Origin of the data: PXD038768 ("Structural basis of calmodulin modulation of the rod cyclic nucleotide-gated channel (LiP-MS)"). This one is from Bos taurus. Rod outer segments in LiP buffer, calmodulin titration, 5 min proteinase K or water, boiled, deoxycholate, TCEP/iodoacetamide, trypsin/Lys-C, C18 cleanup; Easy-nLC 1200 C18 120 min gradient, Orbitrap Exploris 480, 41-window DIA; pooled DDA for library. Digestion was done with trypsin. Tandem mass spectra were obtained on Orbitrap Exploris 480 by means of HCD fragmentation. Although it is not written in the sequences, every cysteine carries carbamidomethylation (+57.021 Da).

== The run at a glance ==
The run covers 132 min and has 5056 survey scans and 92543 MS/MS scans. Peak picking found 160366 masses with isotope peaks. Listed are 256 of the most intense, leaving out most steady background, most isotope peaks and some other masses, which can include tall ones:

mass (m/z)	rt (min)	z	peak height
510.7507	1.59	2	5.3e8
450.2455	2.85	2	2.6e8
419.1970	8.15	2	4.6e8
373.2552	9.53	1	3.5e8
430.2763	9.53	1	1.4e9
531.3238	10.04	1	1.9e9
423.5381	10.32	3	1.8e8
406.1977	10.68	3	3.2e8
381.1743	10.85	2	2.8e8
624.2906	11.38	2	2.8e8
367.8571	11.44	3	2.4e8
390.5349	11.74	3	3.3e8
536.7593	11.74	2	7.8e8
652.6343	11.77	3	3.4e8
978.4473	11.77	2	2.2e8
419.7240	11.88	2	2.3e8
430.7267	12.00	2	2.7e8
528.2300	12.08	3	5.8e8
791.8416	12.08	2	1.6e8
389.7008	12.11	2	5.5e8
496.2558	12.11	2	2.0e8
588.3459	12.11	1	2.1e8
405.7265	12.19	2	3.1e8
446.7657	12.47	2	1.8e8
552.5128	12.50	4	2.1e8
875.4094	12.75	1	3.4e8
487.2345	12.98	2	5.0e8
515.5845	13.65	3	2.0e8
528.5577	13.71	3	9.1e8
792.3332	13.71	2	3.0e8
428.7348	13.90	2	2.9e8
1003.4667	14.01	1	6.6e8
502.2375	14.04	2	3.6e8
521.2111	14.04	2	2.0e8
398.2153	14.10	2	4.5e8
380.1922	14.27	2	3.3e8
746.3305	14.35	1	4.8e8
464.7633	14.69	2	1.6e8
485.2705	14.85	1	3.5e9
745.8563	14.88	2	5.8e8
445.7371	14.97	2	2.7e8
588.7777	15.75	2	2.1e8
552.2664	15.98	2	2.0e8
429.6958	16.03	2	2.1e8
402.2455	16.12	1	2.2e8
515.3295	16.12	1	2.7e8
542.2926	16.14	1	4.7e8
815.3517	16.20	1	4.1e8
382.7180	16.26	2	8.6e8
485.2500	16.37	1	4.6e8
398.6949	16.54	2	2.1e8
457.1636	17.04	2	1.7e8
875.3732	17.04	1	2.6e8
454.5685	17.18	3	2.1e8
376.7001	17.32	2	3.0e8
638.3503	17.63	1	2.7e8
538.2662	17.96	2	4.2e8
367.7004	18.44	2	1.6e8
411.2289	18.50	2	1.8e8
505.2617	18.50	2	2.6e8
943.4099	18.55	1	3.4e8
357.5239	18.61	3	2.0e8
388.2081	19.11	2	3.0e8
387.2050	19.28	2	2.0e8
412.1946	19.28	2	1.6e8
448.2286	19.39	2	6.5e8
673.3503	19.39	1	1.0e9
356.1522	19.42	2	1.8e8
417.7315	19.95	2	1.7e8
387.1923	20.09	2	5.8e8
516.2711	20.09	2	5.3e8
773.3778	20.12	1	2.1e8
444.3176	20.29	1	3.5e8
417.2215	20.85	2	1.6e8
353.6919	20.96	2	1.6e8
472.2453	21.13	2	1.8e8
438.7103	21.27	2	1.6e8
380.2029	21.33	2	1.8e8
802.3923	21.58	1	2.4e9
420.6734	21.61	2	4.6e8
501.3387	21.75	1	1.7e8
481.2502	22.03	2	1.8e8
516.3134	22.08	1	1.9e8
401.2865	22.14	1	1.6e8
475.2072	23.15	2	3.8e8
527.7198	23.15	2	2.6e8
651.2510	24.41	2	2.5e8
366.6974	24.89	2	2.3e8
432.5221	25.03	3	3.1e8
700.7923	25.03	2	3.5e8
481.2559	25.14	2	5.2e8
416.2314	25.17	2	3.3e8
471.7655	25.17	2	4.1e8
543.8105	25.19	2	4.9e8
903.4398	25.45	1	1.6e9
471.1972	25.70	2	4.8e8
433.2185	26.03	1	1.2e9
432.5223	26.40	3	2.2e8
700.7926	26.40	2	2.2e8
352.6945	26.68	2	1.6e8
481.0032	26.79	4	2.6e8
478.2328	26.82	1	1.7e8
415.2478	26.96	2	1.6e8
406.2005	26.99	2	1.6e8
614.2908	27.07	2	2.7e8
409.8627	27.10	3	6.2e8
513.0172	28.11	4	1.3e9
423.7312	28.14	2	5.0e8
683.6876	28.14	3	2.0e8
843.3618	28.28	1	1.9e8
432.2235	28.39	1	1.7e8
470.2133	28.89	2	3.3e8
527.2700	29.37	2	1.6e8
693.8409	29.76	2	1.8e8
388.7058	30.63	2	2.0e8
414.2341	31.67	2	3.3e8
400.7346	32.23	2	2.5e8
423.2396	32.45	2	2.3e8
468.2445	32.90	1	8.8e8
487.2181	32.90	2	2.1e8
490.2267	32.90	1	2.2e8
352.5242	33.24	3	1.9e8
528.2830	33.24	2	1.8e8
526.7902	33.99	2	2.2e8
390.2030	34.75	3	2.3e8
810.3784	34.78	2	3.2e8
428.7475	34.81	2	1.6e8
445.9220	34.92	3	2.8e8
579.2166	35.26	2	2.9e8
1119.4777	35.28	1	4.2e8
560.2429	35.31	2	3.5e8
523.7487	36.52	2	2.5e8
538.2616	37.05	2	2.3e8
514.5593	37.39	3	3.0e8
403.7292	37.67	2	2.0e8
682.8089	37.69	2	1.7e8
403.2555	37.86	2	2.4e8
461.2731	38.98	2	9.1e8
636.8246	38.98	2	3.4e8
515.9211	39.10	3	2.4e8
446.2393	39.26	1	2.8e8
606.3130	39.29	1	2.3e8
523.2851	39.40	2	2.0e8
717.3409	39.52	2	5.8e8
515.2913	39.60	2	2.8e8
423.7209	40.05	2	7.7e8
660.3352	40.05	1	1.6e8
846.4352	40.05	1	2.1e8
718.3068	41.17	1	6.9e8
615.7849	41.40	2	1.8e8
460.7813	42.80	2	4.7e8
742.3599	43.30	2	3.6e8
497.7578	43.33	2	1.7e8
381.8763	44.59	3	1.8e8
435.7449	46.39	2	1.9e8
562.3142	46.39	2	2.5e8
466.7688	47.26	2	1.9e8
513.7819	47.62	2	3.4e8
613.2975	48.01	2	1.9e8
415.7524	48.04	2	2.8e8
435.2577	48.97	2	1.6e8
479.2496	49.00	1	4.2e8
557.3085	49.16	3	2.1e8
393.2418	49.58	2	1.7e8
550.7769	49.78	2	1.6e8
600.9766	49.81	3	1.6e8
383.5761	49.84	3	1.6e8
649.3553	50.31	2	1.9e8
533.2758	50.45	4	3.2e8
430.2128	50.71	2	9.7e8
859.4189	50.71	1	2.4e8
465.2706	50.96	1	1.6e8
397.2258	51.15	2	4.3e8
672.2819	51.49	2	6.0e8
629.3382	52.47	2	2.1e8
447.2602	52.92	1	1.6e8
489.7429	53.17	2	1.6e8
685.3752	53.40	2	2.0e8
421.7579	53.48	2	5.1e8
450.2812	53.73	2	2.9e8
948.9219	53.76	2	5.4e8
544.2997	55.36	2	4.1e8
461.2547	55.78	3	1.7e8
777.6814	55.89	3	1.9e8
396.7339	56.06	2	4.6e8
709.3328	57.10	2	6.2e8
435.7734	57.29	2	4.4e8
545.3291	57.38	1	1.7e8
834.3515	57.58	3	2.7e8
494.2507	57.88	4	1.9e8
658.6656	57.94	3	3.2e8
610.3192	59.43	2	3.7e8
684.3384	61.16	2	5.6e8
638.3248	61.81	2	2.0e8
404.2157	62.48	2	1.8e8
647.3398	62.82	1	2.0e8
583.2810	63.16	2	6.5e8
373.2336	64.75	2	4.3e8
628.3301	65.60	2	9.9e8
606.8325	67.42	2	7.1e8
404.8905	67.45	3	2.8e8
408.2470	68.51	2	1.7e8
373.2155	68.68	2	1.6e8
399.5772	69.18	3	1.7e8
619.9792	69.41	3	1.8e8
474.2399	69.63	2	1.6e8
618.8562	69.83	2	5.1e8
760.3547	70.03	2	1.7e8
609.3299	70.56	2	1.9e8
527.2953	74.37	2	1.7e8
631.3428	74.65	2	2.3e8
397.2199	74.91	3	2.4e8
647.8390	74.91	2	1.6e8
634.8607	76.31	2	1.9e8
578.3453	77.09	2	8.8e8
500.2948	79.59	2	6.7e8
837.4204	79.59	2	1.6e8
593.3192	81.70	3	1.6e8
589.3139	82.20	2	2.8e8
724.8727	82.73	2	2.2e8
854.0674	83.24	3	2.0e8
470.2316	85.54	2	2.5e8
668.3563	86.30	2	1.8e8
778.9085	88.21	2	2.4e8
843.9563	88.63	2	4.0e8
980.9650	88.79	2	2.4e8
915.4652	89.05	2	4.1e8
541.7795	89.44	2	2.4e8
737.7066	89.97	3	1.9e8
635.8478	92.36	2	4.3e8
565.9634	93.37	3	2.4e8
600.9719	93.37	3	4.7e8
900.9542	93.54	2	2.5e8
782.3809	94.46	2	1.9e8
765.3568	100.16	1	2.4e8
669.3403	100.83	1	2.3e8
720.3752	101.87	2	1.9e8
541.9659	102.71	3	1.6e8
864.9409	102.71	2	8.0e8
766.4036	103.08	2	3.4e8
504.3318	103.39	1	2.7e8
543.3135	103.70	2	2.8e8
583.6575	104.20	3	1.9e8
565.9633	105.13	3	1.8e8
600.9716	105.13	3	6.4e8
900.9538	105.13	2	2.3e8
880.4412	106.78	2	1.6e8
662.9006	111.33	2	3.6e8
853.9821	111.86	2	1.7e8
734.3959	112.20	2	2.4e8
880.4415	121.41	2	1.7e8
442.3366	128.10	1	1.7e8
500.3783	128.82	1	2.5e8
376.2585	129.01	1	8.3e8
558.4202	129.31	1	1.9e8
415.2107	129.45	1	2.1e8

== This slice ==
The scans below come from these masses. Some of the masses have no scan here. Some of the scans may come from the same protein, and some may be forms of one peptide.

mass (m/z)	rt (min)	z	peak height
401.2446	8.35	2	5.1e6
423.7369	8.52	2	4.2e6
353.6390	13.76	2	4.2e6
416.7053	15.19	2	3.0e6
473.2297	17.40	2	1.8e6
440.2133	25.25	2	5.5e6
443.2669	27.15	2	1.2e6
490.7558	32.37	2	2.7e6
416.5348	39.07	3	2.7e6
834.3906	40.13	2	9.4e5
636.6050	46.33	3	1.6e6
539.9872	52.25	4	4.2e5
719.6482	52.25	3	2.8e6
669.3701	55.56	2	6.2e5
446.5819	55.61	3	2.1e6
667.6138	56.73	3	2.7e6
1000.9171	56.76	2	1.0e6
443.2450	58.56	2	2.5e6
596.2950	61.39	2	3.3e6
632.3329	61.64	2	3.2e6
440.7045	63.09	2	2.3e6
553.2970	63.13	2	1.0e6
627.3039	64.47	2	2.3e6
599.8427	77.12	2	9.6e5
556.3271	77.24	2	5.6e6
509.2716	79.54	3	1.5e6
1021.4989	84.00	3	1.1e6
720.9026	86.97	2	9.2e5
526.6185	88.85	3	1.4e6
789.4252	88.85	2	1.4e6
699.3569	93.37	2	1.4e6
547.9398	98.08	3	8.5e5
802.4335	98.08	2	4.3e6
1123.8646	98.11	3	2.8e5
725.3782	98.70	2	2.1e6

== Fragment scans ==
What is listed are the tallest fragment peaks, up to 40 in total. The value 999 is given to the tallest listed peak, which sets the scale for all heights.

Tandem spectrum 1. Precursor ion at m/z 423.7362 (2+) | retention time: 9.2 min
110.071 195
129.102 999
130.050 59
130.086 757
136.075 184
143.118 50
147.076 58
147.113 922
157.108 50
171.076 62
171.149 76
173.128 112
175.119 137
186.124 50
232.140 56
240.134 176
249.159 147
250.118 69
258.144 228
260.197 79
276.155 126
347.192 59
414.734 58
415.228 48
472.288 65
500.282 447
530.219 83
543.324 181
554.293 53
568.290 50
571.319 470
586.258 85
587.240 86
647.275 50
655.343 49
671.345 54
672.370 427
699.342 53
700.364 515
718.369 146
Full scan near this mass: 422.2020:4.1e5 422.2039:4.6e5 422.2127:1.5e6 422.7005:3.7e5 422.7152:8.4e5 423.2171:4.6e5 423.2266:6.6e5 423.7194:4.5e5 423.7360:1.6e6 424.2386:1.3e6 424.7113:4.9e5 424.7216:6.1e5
Candidates, best first:
  RITEAEK - 95%
Protein: Ezrin (EZR, P31976)
Assigned peaks:
y1-H2O	129.102
y1-NH3	130.086
y1	147.113
y2-H2O	258.144
y2	276.155
y3	347.192
prec-H2O^2	414.734
prec-NH3^2	415.228
a4	472.288
b4	500.282
a5	543.324
b5-NH3	554.293
b5	571.319
a6	672.370
b6	700.364

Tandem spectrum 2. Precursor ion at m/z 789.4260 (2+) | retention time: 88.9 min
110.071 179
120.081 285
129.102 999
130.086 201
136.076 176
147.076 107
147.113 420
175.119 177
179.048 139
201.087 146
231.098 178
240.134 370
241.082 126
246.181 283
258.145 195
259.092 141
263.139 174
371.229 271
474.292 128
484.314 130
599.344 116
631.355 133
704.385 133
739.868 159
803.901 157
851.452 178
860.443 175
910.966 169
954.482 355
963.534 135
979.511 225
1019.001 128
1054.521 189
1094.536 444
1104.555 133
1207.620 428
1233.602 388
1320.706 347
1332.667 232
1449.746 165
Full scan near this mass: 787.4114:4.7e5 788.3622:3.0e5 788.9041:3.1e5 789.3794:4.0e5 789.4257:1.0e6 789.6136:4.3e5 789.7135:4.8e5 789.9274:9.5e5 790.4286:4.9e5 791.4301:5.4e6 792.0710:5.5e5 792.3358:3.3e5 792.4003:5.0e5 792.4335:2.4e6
Candidates, best first:
  KEILDQFTEEVVK - 99%
Protein: 4-trimethylaminobutyraldehyde dehydrogenase (ALDH9A1, Q2KJH9)
Assigned peaks:
immonium F	120.081
y1-H2O	129.102
y1-NH3	130.086
y1	147.113
int. TE	231.098
b2-H2O	240.134
int. EE-H2O	241.082
y2	246.181
b2	258.145
int. EE	259.092
b3	371.229
y4	474.292
b4	484.314
b5	599.344
y6	704.385
y7	851.452
y8	979.511
y9	1094.536
b9	1104.555
y10	1207.620
b10	1233.602
y11	1320.706
b11	1332.667
y12	1449.746

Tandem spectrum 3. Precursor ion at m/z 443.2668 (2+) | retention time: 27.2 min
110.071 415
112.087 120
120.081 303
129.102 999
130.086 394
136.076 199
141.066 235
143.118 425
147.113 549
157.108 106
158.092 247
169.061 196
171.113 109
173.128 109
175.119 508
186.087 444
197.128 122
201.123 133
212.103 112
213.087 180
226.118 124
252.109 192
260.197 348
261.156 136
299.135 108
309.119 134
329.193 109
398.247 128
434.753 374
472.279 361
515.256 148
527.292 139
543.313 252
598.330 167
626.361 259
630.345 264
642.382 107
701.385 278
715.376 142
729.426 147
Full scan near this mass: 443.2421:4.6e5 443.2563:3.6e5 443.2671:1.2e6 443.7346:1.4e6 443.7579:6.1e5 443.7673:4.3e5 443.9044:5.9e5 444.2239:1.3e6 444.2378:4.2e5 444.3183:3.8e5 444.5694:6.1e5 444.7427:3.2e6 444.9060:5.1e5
Candidates, best first:
  RQLEALR - 95%
Protein: Aldehyde dehydrogenase (ALDH3A2, A0A3Q1LV44)
Assigned peaks:
immonium R-NH3	112.087
y1-H2O	157.108
y1-NH3	158.092
y1	175.119
b3	398.247
prec-NH3^2	434.753
b4	527.292
b5	598.330
y6	729.426

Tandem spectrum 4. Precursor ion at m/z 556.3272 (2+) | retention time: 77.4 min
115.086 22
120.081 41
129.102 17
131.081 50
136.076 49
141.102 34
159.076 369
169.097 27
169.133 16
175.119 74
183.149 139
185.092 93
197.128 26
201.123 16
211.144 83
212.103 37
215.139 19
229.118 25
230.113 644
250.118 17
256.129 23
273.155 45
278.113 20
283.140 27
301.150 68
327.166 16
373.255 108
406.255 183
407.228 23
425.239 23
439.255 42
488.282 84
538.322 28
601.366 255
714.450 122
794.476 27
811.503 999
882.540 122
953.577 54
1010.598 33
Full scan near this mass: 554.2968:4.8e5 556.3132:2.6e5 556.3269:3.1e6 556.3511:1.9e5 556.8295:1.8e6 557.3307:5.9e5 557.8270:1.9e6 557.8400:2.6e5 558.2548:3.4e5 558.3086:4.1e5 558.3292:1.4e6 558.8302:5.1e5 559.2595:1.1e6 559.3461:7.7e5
Candidates, best first:
  TGAAPIIDVVR - 99%
Protein: Large ribosomal subunit protein uL15 (RPL27A, Q56K03)
Assigned peaks:
a2	131.081
int. AP-CO	141.102
b2	159.076
int. AP	169.097
y1	175.119
int. PI-CO	183.149
int. ID-CO	201.123
int. PI	211.144
b3-H2O	212.103
int. ID	229.118
b3	230.113
a4	273.155
b4-H2O	283.140
b4	301.150
y3	373.255
y7^2	406.255
int. PIID	439.255
y4	488.282
int. PIIDV	538.322
y5	601.366
y6	714.450
y7-NH3	794.476
y7	811.503
y8	882.540
y9	953.577
y10	1010.598

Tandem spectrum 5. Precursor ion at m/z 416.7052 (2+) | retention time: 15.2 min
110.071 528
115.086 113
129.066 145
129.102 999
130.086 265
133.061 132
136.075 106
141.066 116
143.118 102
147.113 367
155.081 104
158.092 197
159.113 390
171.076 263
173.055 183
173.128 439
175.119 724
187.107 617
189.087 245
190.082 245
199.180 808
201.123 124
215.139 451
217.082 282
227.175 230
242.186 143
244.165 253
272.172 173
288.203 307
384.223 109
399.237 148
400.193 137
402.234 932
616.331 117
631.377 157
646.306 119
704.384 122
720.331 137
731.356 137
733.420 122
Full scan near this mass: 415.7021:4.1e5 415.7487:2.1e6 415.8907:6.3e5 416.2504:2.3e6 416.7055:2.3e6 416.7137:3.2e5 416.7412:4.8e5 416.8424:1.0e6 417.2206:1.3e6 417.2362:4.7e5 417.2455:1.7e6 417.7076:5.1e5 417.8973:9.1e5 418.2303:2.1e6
Candidates, best first:
  TDVDPGTK - 99%
Protein: Aldehyde dehydrogenase (ALDH3A2, A0A3Q1LV44)
Assigned peaks:
y1-H2O	129.102
y1-NH3	130.086
y1	147.113
a2	189.087
b2	217.082
y4-H2O	384.223
y4	402.234
y6	616.331
y7	731.356

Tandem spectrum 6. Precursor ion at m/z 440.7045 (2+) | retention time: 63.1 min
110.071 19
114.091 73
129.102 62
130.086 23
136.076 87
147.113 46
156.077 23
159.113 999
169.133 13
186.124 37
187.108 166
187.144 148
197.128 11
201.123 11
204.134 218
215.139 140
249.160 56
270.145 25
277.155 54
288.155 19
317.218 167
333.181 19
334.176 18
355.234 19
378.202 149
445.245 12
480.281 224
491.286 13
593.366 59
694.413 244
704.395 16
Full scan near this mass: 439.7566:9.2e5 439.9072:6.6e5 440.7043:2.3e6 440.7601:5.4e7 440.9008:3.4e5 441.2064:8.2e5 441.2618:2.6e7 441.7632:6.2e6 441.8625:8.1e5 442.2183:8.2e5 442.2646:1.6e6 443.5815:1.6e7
Candidates, best first: unknown
Some peaks fit a peptide that may have been co-isolated: SVTIYLGK (2+, m/z 440.76): y1 147.113, b2 187.108, y2 204.134, b3 288.155, y3 317.218, y4 480.281, y5 593.366, y6 694.413

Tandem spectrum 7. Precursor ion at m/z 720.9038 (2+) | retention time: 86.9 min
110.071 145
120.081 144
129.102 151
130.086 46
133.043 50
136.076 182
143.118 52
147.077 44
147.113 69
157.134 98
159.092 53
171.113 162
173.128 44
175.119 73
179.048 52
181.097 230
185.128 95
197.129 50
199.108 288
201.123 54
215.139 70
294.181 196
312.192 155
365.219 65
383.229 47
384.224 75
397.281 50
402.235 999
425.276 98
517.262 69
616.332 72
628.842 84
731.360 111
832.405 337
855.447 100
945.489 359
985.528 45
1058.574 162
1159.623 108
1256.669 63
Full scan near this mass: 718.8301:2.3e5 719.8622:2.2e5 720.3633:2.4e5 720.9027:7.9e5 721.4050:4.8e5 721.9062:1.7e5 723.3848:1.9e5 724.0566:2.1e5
Compared with scan 5, the neutral mass is about 608.40 Da heavier. The peaks in common include scan 5's y1, y4, y6 and y7.
Candidates, best first:
  IAPTILTDVDPGTK - 99%
Protein: Aldehyde dehydrogenase (ALDH3A2, A0A3Q1LV44)
Assigned peaks:
y1-H2O	129.102
y1-NH3	130.086
y1	147.113
a2	157.134
int. PT-CO	171.113
int. PT-H2O	181.097
b2	185.128
int. TI-H2O	197.129
int. PT	199.108
int. TI	215.139
int. PTI-H2O	294.181
int. PTI	312.192
b4-H2O	365.219
b4	383.229
y4-H2O	384.224
y4	402.235
int. PTIL	425.276
y5	517.262
y6	616.332
y12^2	628.842
y7	731.360
y8	832.405
y9	945.489
y10	1058.574
y11	1159.623
y12	1256.669

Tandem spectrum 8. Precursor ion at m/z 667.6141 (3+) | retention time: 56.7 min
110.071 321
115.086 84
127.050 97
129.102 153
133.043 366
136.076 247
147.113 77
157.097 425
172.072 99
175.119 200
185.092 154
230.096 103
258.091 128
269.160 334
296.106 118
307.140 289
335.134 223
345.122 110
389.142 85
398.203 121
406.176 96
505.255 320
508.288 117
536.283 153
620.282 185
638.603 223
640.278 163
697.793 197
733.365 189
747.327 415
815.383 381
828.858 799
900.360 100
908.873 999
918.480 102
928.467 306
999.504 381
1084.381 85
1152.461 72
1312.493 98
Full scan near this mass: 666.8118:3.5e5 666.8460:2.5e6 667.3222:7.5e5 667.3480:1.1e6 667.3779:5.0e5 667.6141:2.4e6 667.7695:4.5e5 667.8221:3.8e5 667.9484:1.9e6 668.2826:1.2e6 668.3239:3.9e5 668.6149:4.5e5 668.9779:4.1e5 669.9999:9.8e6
Candidates, best first:
  SPCYVDRDCDLDVACR - 99%
Protein: Aldehyde dehydrogenase (ALDH3A2, A0A3Q1LV44)
Assigned peaks:
immonium C(cam)	133.043
immonium Y	136.076
a2	157.097
y1	175.119
b2	185.092
int. PC-CO	230.096
int. PC	258.091
b3	345.122
y4	505.255
y5	620.282
y15^3	638.603
y10^2	640.278
y11^2	697.793
y6	733.365
y12^2	747.327
y13^2	828.858
y14-NH3^2	900.360
y14^2	908.873

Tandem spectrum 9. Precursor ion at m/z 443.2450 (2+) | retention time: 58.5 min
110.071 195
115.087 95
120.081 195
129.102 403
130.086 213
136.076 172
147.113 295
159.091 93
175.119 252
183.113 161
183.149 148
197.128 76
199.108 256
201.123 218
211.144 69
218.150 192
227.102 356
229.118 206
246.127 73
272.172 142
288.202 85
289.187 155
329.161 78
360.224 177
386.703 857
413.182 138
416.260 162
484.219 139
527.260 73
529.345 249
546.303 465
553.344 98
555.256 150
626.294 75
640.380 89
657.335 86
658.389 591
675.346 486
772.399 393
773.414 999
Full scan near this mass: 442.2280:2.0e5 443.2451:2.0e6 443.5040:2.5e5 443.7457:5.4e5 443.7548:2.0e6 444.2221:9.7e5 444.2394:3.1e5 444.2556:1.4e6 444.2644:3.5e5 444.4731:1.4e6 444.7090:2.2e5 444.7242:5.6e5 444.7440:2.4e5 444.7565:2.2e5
Candidates, best first:
  LPEWAAAK - 99%
Protein: Aldehyde dehydrogenase (ALDH3A2, A0A3Q1LV44)
Assigned peaks:
y1-H2O	129.102
y1-NH3	130.086
y1	147.113
immonium W	159.091
a2	183.149
int. PE-CO	199.108
y2-NH3	201.123
b2	211.144
y2	218.150
int. PE	227.102
y3	289.187
int. WAA	329.161
y4	360.224
y7^2	386.703
int. PEW	413.182
int. PEWA	484.219
y5	546.303
int. PEWAA	555.256
int. PEWAAA	626.294
y6-H2O	657.335
y6	675.346
y7	772.399

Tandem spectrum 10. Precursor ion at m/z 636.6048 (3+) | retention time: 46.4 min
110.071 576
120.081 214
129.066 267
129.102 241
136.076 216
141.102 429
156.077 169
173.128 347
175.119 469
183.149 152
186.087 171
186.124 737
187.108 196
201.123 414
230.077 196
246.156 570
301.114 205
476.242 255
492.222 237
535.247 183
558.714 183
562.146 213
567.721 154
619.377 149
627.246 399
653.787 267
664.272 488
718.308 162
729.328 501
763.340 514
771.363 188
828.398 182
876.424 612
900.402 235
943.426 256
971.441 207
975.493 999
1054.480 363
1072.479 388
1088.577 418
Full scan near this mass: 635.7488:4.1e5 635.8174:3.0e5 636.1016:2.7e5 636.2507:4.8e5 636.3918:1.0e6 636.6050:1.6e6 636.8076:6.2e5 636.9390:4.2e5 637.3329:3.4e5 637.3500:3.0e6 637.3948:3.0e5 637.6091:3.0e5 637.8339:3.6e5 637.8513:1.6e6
Candidates, best first:
  AGGDATESFEDVGHSSDAR - 99%
Protein: Cytochrome b5 type B (CYB5B, A0ABI0P008)
Assigned peaks:
immonium H	110.071
immonium F	120.081
b2	129.066
y1	175.119
b3	186.087
int. GGD	230.077
y2	246.156
b4	301.114
y5	535.247
y12^2	653.787
y13^2	718.308
y7	729.328
y8	828.398
y9	943.426

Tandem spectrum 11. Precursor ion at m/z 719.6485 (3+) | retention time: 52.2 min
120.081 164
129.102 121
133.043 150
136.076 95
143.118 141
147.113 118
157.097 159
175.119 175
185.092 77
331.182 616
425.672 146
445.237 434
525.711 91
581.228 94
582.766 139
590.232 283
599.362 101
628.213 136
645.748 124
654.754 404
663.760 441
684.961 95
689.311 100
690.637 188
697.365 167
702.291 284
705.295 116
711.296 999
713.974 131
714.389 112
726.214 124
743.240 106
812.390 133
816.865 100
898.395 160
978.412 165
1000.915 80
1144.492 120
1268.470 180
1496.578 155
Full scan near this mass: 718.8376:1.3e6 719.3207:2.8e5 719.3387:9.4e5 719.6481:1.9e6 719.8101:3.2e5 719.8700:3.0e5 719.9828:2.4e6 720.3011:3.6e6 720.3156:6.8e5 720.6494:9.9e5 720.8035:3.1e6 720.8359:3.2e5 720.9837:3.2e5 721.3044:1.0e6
Against scan 8, the neutral mass is about 156.10 Da heavier. Recurring here: scan 8's b2 and y1. Moved by the same mass, divided by the ion's charge: scan 8's y15^3 to 690.637 (y16^3 here).
Candidates, best first:
  SPCYVDRDCDLDVACRR - 90%
Protein: Aldehyde dehydrogenase (ALDH3A2, A0A3Q1LV44)
Assigned peaks:
immonium C(cam)	133.043
immonium Y	136.076
a2	157.097
y1	175.119
b2	185.092
y5^2	331.182
y7^2	445.237
y9^2	582.766
y16^3	690.637
prec-NH3^3	713.974
y13-NH3^2	816.865
y14-NH3^2	898.395
y15-NH3^2	978.412
b10	1268.470
b12	1496.578

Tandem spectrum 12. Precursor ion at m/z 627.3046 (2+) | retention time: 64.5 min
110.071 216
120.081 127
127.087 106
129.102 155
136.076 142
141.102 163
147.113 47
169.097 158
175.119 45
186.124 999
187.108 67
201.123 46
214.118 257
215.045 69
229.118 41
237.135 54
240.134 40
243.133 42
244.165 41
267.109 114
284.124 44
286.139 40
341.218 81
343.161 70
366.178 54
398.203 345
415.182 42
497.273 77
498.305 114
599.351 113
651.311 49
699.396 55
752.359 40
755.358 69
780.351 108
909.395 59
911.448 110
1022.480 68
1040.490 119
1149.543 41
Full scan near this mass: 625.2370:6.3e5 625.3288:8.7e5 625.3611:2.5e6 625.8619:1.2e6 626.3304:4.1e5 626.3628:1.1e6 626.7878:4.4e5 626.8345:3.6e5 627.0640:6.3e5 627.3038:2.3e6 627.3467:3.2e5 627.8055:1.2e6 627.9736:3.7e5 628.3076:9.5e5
Candidates, best first:
  NVEGVEEVHEL - 99%
Protein: Solute carrier family 30 member 1 (SLC30A1, E1BN60)
Assigned peaks:
immonium H	110.071
a2	186.124
int. VE-CO	201.123
b2	214.118
int. VE	229.118
int. VH	237.135
y2-H2O	243.133
int. HE	267.109
int. VEG	286.139
b3	343.161
int. EVH	366.178
y3	398.203
int. EGVE	415.182
y4	497.273
y6	755.358
y8	911.448
y9-H2O	1022.480
y9	1040.490

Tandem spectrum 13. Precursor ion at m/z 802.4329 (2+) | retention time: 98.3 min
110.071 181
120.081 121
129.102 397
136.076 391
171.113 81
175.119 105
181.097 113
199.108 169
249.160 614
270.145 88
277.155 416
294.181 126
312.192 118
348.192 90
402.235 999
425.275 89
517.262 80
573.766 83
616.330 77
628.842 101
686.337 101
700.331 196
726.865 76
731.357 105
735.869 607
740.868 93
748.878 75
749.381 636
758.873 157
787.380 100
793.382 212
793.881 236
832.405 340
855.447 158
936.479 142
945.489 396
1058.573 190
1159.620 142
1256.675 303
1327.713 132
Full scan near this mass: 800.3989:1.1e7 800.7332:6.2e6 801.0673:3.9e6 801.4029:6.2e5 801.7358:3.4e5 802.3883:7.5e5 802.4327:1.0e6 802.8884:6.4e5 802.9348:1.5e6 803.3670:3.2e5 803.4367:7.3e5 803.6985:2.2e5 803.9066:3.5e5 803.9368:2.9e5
Against scan 7, this peptide measures about 163.06 Da heavier. Shared peaks include scan 7's y6, y7, y8, y9, y10, y11, y12 and y12^2. Moved by the same mass: scan 7's b2 to 348.192 (b3 here).
Candidates, best first:
  YIAPTILTDVDPGTK - 99%
Protein: Aldehyde dehydrogenase (ALDH3A2, A0A3Q1LV44)
Assigned peaks:
y1-H2O	129.102
immonium Y	136.076
int. PT-CO	171.113
int. PT-H2O	181.097
int. PT	199.108
a2	249.160
int. APT	270.145
b2	277.155
int. PTI-H2O	294.181
int. PTI	312.192
b3	348.192
y4	402.235
int. PTIL	425.275
y5	517.262
y6	616.330
y12^2	628.842
y7	731.357
y8	832.405
y9	945.489
y10	1058.573
y11	1159.620
y12	1256.675
y13	1327.713

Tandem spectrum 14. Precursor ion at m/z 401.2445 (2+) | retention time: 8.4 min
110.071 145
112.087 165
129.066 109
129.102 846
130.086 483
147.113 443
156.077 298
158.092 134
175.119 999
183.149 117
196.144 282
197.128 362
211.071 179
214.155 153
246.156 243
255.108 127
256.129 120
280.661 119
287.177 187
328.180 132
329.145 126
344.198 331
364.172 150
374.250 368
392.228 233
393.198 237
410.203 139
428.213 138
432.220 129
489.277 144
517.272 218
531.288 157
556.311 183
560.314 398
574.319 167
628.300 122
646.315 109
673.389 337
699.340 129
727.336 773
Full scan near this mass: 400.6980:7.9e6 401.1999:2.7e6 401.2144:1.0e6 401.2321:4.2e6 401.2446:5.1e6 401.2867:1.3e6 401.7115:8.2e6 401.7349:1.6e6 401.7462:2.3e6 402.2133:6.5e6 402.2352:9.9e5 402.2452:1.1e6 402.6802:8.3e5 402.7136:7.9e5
Candidates, best first:
  KVQEAVK - 98%
Protein: Aldehyde dehydrogenase (ALDH3A2, A0A3Q1LV44)
Assigned peaks:
y1-H2O	129.102
y1-NH3	130.086
y1	147.113
b5	556.311
y5	574.319
y6	673.389

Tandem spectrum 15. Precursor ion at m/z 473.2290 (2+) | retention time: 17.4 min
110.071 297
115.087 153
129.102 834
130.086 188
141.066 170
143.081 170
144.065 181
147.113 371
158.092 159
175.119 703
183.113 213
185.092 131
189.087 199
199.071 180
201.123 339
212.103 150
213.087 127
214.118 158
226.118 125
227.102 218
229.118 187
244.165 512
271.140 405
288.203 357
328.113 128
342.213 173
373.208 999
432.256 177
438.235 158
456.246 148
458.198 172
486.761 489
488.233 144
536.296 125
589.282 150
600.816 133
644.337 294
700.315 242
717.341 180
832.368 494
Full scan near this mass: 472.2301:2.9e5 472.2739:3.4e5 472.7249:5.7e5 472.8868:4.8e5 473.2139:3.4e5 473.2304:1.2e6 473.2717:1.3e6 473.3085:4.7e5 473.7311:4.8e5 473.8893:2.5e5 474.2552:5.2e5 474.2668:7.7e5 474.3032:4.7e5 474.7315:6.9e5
Candidates, best first:
  LDQTDPEK - 99%
Protein: Solute carrier family 30 member 1 (SLC30A1, E1BN60)
Assigned peaks:
y1-H2O	129.102
y1-NH3	130.086
y1	147.113
a2	201.123
b2	229.118
y3	373.208
y4	488.233
y5	589.282
y6-NH3	700.315
y6	717.341
y7	832.368

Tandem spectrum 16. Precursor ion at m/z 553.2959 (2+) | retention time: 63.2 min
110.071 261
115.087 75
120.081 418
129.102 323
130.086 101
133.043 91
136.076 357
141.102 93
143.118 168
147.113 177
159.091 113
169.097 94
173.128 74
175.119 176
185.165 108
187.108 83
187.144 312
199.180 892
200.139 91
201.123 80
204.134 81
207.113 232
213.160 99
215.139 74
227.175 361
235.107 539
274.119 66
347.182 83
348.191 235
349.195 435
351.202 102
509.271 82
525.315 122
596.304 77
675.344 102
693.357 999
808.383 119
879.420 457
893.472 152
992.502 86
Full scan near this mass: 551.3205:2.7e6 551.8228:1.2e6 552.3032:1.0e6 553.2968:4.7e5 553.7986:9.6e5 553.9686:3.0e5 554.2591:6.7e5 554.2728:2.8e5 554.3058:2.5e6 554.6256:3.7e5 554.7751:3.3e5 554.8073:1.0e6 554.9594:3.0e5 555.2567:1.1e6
Candidates, best first:
  LLADPSGTFGK - 99%
Protein: Peroxiredoxin-5, mitochondrial (PRDX5, Q9BGI1)
Assigned peaks:
immonium F	120.081
y1-H2O	129.102
y1-NH3	130.086
y1	147.113
y2-NH3	187.108
a2	199.180
y2	204.134
b2	227.175
y7^2	347.182
y3	351.202
y5	509.271
y6	596.304
y7-H2O	675.344
y7	693.357
y8	808.383
y9	879.420
y10	992.502

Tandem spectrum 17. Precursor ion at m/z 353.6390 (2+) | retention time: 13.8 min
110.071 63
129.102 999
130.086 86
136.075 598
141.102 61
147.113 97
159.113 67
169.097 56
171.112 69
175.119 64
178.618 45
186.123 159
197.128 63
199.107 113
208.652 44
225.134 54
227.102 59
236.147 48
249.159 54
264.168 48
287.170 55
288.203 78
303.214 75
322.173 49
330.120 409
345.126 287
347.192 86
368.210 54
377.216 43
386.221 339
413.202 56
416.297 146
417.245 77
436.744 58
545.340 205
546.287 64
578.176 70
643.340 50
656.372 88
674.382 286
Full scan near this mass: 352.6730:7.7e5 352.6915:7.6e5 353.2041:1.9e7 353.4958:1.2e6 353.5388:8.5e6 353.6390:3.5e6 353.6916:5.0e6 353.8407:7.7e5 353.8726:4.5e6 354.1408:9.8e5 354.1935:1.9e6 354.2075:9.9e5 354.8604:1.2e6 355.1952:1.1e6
Candidates, best first: unassigned

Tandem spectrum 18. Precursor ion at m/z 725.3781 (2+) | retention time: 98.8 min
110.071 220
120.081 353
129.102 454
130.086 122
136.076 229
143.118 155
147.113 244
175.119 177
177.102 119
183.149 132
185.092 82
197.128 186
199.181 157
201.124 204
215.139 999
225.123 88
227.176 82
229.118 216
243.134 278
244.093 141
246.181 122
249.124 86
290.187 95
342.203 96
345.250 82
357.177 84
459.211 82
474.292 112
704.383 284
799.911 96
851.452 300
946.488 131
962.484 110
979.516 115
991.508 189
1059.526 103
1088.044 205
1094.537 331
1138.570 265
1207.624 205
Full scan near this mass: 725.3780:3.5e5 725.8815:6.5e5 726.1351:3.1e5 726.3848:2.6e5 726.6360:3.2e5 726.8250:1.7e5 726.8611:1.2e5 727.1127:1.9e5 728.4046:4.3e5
Relative to scan 2, this peptide measures about 128.10 Da lighter. The peaks in common include scan 2's y1, y2, y4, y6, y7, y8, y9 and y10. Moved by the same mass: scan 2's b3 to 243.134 (b2 here).
Candidates, best first:
  EILDQFTEEVVK - 99%
Protein: 4-trimethylaminobutyraldehyde dehydrogenase (ALDH9A1, Q2KJH9)
Assigned peaks:
immonium F	120.081
y1-H2O	129.102
y1-NH3	130.086
y1	147.113
int. IL-CO	199.181
int. LD-CO	201.124
a2	215.139
b2-H2O	225.123
int. IL	227.176
int. LD	229.118
b2	243.134
int. DQ	244.093
y2	246.181
int. FT	249.124
int. ILD	342.203
y3	345.250
int. LDQ	357.177
int. TEEV	459.211
y4	474.292
y6	704.383
y7	851.452
y8-NH3	962.484
y8	979.516
y9	1094.537
y10	1207.624

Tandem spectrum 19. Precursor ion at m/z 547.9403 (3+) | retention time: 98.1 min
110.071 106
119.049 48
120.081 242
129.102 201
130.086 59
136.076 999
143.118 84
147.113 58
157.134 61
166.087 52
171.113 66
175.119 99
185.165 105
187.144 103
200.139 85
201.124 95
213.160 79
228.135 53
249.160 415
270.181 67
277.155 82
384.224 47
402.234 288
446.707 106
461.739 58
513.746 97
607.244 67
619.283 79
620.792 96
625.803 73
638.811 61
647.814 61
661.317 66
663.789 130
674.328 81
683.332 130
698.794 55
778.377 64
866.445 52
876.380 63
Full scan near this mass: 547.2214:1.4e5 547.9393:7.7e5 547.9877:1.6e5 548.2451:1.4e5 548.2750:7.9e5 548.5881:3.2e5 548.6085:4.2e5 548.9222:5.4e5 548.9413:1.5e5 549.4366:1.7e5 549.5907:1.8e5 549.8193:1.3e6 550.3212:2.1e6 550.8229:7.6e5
Candidates, best first:
  YIAPTILTDVDPGTK plus a calcium ion in place of two protons (+37.947 Da), site not determined - 40%
Protein: Aldehyde dehydrogenase (ALDH3A2, A0A3Q1LV44), if the peptide is right
Assigned peaks:
y1-H2O	129.102
y1-NH3	130.086
immonium Y	136.076
y1	147.113
a2	249.160
b2	277.155
y4-H2O	384.224
y4	402.234
y12-H2O^2	638.811
y12^2	647.814
y13-H2O^2	674.328
y13^2	683.332

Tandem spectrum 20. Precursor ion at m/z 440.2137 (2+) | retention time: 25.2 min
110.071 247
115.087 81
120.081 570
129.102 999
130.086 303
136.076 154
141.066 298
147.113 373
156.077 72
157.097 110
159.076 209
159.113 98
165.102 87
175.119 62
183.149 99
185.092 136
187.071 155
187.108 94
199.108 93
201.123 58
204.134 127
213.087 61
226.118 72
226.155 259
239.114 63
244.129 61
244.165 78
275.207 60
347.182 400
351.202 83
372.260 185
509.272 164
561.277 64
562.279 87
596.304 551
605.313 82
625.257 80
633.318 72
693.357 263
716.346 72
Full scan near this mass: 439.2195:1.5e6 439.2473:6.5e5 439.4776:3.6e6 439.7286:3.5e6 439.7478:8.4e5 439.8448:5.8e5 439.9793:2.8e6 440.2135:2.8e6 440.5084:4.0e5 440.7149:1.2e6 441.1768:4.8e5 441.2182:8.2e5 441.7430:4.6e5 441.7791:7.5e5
Against scan 16, this peptide measures about 226.16 Da lighter. Recurring here: scan 16's y1, y2, y3, y5, y6, y7 and y7^2.
Candidates, best first:
  ADPSGTFGK - 99%
Protein: Peroxiredoxin-5, mitochondrial (PRDX5, Q9BGI1)
Assigned peaks:
immonium F	120.081
y1-H2O	129.102
y1-NH3	130.086
y1	147.113
int. PS-CO	157.097
a2	159.076
int. PS	185.092
b2	187.071
y2-NH3	187.108
y2	204.134
int. DP	213.087
y7^2	347.182
y3	351.202
y5	509.272
y6	596.304
y7	693.357

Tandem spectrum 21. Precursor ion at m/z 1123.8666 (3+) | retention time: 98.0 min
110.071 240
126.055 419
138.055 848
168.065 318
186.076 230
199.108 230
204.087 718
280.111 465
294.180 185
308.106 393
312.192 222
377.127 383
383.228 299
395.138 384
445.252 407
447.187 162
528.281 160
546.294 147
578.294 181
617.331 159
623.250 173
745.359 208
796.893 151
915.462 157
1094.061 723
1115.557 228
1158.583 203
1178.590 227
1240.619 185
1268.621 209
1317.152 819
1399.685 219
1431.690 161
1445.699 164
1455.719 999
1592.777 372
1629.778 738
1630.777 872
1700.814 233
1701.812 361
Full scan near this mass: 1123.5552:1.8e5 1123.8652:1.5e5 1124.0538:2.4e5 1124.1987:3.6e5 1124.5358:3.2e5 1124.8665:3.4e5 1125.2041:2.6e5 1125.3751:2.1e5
Candidates, best first:
  CFSIDNPGYEPEVVAVHPGGETVAVGGADGNVR - 90%
Protein: WD repeat-containing protein 1 (WDR1, Q2KJH4)
Assigned peaks:
immonium H	110.071
a2	280.111
b2	308.106
b3-H2O	377.127
b3	395.138
y4	445.252
int. PGYE	447.187
b5	623.250
y8	745.359
y17^2	796.893
y10	915.462
y23^2	1094.061
y24^2	1158.583
y26^2	1268.621
y27^2	1317.152
y29^2	1431.690
y16	1455.719
y17	1592.777

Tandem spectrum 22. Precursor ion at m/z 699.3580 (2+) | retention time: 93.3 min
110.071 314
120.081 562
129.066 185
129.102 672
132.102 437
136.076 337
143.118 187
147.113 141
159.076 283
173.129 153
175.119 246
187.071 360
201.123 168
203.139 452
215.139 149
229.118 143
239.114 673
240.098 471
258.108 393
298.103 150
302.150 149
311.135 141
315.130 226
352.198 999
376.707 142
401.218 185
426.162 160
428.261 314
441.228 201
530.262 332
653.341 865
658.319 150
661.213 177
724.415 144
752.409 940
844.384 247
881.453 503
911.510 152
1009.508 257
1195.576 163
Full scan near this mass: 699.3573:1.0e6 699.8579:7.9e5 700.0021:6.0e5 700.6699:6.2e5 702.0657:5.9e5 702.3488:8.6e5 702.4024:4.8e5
Candidates, best first:
  THLPGFVEQADAL - 99%
Protein: Peroxiredoxin-5, mitochondrial (PRDX5, Q9BGI1)
Assigned peaks:
immonium H	110.071
immonium F	120.081
y1	132.102
int. AD-CO	159.076
int. AD	187.071
int. VE-CO	201.123
y2	203.139
int. VE	229.118
b2	239.114
int. EQ-H2O	240.098
int. EQ	258.108
int. PGF	302.150
int. QAD	315.130
b3	352.198
b7^2	376.707
int. PGFV	401.218
b8^2	441.228
int. PGFVE	530.262
b6	653.341
int. PGFVEQ	658.319
a7	724.415
b7	752.409
b8	881.453
b9	1009.508
b11	1195.576

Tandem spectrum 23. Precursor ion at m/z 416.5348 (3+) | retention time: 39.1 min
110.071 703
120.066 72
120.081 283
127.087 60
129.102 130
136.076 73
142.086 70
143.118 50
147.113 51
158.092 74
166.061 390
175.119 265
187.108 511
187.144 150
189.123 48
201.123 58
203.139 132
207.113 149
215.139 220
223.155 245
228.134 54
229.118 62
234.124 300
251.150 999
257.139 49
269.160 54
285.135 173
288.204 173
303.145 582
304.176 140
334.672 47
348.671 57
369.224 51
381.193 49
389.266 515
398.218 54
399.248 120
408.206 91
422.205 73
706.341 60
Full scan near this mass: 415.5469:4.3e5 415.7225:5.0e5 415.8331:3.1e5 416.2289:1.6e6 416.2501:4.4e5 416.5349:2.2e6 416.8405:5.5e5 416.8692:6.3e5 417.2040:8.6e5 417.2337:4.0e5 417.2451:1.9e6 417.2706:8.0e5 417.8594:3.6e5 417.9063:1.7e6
Candidates, best first:
  DVFHNHGIHAT - 30%
Protein: Solute carrier family 30 member 1 (SLC30A1, E1BN60), if the peptide is right
Assigned peaks:
immonium H	110.071
y1	120.066
immonium F	120.081
a2	187.108

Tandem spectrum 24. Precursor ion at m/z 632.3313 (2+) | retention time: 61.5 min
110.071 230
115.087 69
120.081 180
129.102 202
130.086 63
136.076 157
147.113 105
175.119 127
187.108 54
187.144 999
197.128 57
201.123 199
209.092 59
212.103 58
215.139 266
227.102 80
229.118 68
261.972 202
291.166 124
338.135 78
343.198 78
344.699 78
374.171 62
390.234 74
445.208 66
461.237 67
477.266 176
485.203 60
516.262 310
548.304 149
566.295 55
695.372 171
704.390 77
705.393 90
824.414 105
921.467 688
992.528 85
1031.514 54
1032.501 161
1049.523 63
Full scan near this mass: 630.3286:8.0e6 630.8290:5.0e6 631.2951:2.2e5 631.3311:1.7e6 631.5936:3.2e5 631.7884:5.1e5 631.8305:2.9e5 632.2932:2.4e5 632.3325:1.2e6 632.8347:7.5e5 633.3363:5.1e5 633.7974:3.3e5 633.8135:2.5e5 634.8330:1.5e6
Candidates, best first:
  TIQPEFASVGSK - 99%
Protein: Solute carrier family 30 member 1 (SLC30A1, E1BN60)
Assigned peaks:
immonium F	120.081
y1-H2O	129.102
y1-NH3	130.086
y1	147.113
int. SV	187.108
a2	187.144
b2-H2O	197.128
int. PE-H2O	209.092
b2	215.139
int. PE	227.102
y3	291.166
b3	343.198
int. PEF	374.171
y4	390.234
int. PEFA	445.208
y9^2	461.237
y5	477.266
y10-H2O^2	516.262
y6	548.304
y7	695.372
y8	824.414
y9	921.467
y10-H2O	1031.514
y10-NH3	1032.501
y10	1049.523

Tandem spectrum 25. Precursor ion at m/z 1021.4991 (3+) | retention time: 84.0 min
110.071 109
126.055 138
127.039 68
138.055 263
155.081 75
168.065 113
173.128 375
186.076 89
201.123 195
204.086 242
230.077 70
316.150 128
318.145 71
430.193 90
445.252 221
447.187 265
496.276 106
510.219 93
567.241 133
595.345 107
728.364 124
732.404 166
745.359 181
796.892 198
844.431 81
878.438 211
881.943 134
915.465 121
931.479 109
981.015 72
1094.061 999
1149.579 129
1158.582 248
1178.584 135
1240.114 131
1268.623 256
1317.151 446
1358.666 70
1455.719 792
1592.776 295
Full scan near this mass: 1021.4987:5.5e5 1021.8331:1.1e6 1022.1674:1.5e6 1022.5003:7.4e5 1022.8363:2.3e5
Compared with scan 21, the neutral mass is about 307.10 Da lighter. The peaks in common include scan 21's y10, y16, y17, y17^2, y23^2, y24^2, y26^2 and y27^2. Moved by the same mass: that scan's b5 to 316.150 (b3 here).
Candidates, best first:
  SIDNPGYEPEVVAVHPGGETVAVGGADGNVR - 99%
Protein: WD repeat-containing protein 1 (WDR1, Q2KJH4)
Assigned peaks:
immonium H	110.071
int. PG	155.081
a2	173.128
b2	201.123
int. DN	230.077
b3	316.150
int. PGY	318.145
b4	430.193
y4	445.252
int. PGYE	447.187
int. PEVVA	496.276
b5-NH3	510.219
b6-NH3	567.241
int. PEVVAV	595.345
y16^2	728.364
y8	745.359
y17^2	796.892
y9	844.431
y19^2	881.943
y10	915.465
y20^2	931.479
y21^2	981.015
y23^2	1094.061
y24-H2O^2	1149.579
y24^2	1158.582
y25^2	1240.114
y26^2	1268.623
y27^2	1317.151
y15	1358.666
y16	1455.719
y17	1592.776

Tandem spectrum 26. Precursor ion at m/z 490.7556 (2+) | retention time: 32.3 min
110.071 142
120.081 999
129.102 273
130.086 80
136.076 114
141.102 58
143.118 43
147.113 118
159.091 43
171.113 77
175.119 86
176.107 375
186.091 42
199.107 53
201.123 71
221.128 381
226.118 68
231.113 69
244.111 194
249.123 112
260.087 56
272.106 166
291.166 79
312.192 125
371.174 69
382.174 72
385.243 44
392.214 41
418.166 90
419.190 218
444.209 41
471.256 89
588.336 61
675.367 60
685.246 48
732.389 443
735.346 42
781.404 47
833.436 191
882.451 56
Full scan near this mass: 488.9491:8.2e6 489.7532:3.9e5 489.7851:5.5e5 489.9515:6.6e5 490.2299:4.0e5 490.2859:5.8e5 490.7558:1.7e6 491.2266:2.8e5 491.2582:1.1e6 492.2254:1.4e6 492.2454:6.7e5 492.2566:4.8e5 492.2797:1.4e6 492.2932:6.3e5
Candidates, best first:
  FTGSVPTGSK - 99%
Protein: 4-trimethylaminobutyraldehyde dehydrogenase (ALDH9A1, Q2KJH9)
Assigned peaks:
immonium F	120.081
y1-H2O	129.102
y1-NH3	130.086
y1	147.113
int. PT-CO	171.113
int. PT	199.107
a2	221.128
b2-H2O	231.113
b2	249.123
y3	291.166
y4	392.214
y5-H2O	471.256
y6	588.336
y7	675.367
y8	732.389
y9	833.436

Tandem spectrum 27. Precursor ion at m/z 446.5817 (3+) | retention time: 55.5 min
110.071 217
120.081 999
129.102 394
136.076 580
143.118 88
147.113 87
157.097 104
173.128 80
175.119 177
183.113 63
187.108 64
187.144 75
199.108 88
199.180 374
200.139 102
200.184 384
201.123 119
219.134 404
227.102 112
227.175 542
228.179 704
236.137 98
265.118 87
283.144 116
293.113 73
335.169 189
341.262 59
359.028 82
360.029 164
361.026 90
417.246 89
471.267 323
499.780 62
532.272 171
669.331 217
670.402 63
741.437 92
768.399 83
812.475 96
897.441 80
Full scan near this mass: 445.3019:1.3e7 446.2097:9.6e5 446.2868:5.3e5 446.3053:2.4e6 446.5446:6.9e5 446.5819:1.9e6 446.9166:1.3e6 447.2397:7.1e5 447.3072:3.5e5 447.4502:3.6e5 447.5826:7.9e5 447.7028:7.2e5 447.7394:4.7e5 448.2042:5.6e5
Against scan 9, this peptide measures about 452.25 Da heavier. Shifted by that mass: that scan's y2 to 670.402 (y6 here), y3 to 741.437 (y7 here), y4 to 812.475 (y8 here).
Candidates, best first:
  LPEWAAAKPAQR - 90%
Protein: Aldehyde dehydrogenase (ALDH3A2, A0A3Q1LV44)
Assigned peaks:
y1	175.119
y4^2	236.137
y4	471.267
y9^2	499.780
y6	670.402
y7	741.437
y8	812.475
Apparently also in the isolation window: FYEEVHDLER (3+, m/z 446.21): y3 417.246, y4 532.272, y5 669.331, y6 768.399, y7 897.441

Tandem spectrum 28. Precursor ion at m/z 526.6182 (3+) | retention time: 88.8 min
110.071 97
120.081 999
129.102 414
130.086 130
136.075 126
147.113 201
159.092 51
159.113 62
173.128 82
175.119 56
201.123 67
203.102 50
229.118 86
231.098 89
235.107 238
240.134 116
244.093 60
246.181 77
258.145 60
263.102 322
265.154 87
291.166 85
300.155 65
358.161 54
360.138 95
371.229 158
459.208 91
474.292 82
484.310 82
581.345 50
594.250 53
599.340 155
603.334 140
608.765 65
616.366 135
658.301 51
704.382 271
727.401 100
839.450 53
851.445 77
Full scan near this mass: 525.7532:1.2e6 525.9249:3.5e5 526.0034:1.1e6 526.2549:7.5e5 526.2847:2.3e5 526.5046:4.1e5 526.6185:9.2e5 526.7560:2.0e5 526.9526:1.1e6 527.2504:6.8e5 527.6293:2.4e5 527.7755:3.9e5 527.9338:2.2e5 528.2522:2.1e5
Same neutral mass as scan 2, in a different charge state and at about the same time. The peaks in common include that scan's b3, b4, b5, y1, y2, y4, y6 and y7.
Candidates, best first:
  KEILDQFTEEVVK - 99%
Protein: 4-trimethylaminobutyraldehyde dehydrogenase (ALDH9A1, Q2KJH9)
Assigned peaks:
immonium F	120.081
y1-H2O	129.102
y1-NH3	130.086
y1	147.113
y3^2	173.128
int. LD-CO	201.123
int. TE-CO	203.102
int. LD	229.118
int. TE	231.098
b2-H2O	240.134
int. DQ	244.093
y2	246.181
b2	258.145
b5-H2O^2	291.166
int. EEV	358.161
int. TEE	360.138
b3	371.229
int. TEEV	459.208
y4	474.292
b4	484.310
b5	599.340
y5	603.334
y6	704.382
b6	727.401
y7	851.445

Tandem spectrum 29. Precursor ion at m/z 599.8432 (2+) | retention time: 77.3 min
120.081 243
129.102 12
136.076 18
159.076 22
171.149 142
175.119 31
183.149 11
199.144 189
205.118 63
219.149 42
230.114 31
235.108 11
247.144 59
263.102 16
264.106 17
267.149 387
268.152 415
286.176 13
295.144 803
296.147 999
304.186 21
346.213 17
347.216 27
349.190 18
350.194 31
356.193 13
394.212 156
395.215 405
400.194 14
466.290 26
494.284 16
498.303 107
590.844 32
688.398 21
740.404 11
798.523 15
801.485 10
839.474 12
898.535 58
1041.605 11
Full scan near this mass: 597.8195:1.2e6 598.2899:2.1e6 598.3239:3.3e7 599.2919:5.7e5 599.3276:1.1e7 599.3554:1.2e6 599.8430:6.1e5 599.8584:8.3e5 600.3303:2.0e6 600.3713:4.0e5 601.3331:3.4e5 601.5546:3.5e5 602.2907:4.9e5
Relative to scan 4, this peptide measures about 87.03 Da heavier. Shared peaks include scan 4's b2 and b3. Shifted by that mass: scan 4's y5 to 688.398 (y6 here), y6 to 801.485 (y7 here), y7 to 898.535 (y8 here).
Candidates, best first:
  TGAAPIIDVVRS - 75%
Protein: Large ribosomal subunit protein uL15 (RPL27A, Q56K03), if the peptide is right
Assigned peaks:
b2	159.076
b3	230.114
prec-H2O^2	590.844
y6	688.398
y7	801.485
y8	898.535

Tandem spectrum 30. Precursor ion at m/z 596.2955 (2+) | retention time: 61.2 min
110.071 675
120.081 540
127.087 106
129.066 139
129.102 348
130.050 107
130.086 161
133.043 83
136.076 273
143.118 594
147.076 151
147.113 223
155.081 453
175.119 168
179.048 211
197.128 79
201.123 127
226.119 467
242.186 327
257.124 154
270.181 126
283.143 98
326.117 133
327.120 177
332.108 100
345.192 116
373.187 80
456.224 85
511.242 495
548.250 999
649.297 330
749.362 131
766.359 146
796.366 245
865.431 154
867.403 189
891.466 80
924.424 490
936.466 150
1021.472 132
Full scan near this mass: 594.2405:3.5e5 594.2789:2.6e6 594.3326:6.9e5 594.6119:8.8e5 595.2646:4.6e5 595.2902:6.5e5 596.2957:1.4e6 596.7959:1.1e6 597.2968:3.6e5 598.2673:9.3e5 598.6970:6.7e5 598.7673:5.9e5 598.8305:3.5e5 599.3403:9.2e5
Candidates, best first:
  GLPGAFTPGCSK - 99%
Protein: Peroxiredoxin-5, mitochondrial (PRDX5, Q9BGI1)
Assigned peaks:
immonium F	120.081
int. PG-CO	127.087
int. GA	129.066
y1-H2O	129.102
y1-NH3	130.086
immonium C(cam)	133.043
a2	143.118
y1	147.113
int. PG	155.081
int. PGA	226.119
int. PGAF	373.187
y10^2	511.242
y5	548.250
y6	649.297
y7	796.366
y8	867.403
y9	924.424
y10	1021.472

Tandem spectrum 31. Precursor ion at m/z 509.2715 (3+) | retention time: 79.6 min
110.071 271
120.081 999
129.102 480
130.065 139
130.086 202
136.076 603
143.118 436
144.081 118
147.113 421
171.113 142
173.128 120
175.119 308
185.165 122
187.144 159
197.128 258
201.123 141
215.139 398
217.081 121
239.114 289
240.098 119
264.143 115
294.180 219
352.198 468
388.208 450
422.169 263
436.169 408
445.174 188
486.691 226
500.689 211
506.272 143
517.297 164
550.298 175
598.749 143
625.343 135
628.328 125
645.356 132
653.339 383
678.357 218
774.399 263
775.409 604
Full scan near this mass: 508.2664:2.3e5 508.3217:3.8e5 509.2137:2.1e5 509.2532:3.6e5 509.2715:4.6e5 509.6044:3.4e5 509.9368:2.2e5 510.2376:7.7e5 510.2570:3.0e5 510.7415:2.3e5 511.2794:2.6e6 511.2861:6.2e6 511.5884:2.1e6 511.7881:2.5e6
Compared with scan 22, the neutral mass is about 128.09 Da heavier. Recurring here: that scan's b2, b3 and b6.
Candidates, best first:
  THLPGFVEQADALK - 99%
Protein: Peroxiredoxin-5, mitochondrial (PRDX5, Q9BGI1)
Assigned peaks:
immonium H	110.071
immonium F	120.081
y1-H2O	129.102
y1-NH3	130.086
y1	147.113
b2	239.114
b3	352.198
b5	506.272
y5	517.297
a6	625.343
y6-NH3	628.328
y6	645.356
b6	653.339
y7	774.399

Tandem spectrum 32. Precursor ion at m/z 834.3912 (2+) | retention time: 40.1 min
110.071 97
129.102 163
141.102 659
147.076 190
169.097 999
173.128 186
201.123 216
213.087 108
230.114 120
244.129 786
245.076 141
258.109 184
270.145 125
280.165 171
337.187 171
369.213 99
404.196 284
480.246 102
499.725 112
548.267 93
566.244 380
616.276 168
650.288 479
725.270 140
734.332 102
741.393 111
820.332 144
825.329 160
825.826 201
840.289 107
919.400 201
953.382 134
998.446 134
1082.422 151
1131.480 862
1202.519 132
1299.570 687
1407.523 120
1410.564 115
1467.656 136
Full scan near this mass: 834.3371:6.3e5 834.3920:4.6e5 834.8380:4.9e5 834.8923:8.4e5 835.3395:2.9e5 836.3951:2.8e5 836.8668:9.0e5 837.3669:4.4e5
Candidates, best first: none found

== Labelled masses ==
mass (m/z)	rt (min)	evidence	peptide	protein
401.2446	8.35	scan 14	KVQEAVK	ALDH3A2
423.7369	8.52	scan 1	RITEAEK	EZR
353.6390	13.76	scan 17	not assigned	-
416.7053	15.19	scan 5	TDVDPGTK	ALDH3A2
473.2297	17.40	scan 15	LDQTDPEK	SLC30A1
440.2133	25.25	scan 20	ADPSGTFGK	PRDX5
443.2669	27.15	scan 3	RQLEALR	ALDH3A2
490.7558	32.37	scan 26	FTGSVPTGSK	ALDH9A1
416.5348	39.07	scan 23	DVFHNHGIHAT (only a guess)	SLC30A1, if the peptide is right
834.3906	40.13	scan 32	not assigned	-
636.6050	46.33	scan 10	AGGDATESFEDVGHSSDAR	CYB5B
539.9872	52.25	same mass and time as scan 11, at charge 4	SPCYVDRDCDLDVACRR	ALDH3A2
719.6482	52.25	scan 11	SPCYVDRDCDLDVACRR	ALDH3A2
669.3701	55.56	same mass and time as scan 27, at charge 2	LPEWAAAKPAQR	ALDH3A2
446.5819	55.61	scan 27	LPEWAAAKPAQR	ALDH3A2
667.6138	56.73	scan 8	SPCYVDRDCDLDVACR	ALDH3A2
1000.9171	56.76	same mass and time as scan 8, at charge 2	SPCYVDRDCDLDVACR	ALDH3A2
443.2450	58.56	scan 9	LPEWAAAK	ALDH3A2
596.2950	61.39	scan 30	GLPGAFTPGCSK	PRDX5
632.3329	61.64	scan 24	TIQPEFASVGSK	SLC30A1
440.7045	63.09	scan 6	not assigned	-
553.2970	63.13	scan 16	LLADPSGTFGK	PRDX5
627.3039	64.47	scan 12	NVEGVEEVHEL	SLC30A1
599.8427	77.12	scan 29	TGAAPIIDVVRS (uncertain)	RPL27A, if the peptide is right
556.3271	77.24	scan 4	TGAAPIIDVVR	RPL27A
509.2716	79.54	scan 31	THLPGFVEQADALK	PRDX5
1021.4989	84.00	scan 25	SIDNPGYEPEVVAVHPGGETVAVGGADGNVR	WDR1
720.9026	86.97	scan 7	IAPTILTDVDPGTK	ALDH3A2
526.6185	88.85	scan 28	KEILDQFTEEVVK	ALDH9A1
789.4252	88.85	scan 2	KEILDQFTEEVVK	ALDH9A1
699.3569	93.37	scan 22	THLPGFVEQADAL	PRDX5
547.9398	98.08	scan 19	YIAPTILTDVDPGTK plus a calcium ion in place of two protons (+37.947 Da), site not determined (only a guess)	ALDH3A2, if the peptide is right
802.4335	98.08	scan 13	YIAPTILTDVDPGTK	ALDH3A2
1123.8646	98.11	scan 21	CFSIDNPGYEPEVVAVHPGGETVAVGGADGNVR	WDR1
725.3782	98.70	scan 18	EILDQFTEEVVK	ALDH9A1

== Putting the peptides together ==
- Scans 2, 18, 26 and 28: 3 peptides of 4-trimethylaminobutyraldehyde dehydrogenase (ALDH9A1, Q2KJH9). These scans cover residues 230-239 and 298-310 of its 494 residues.
- Scans 3, 5, 7, 8, 9, 11, 13, 14 and 27: 9 peptides of Aldehyde dehydrogenase (ALDH3A2, A0A3Q1LV44). These scans cover residues 25-31, 75-86, 212-228, 260-266 and 312-326 of its 505 residues. Scan 19 may belong here too.
- Scans 12, 15 and 24: 3 peptides of Solute carrier family 30 member 1 (SLC30A1, E1BN60). These scans cover residues 202-209, 361-371 and 415-426 of its 506 residues. Scan 23 may belong here too.
- Scans 16, 20, 22, 30 and 31: 5 peptides of Peroxiredoxin-5, mitochondrial (PRDX5, Q9BGI1). These scans cover residues 96-121 and 154-164 of its 219 residues.
- Scans 21 and 25: 2 peptides of WD repeat-containing protein 1 (WDR1, Q2KJH4). These scans cover residues 438-470 of its 606 residues.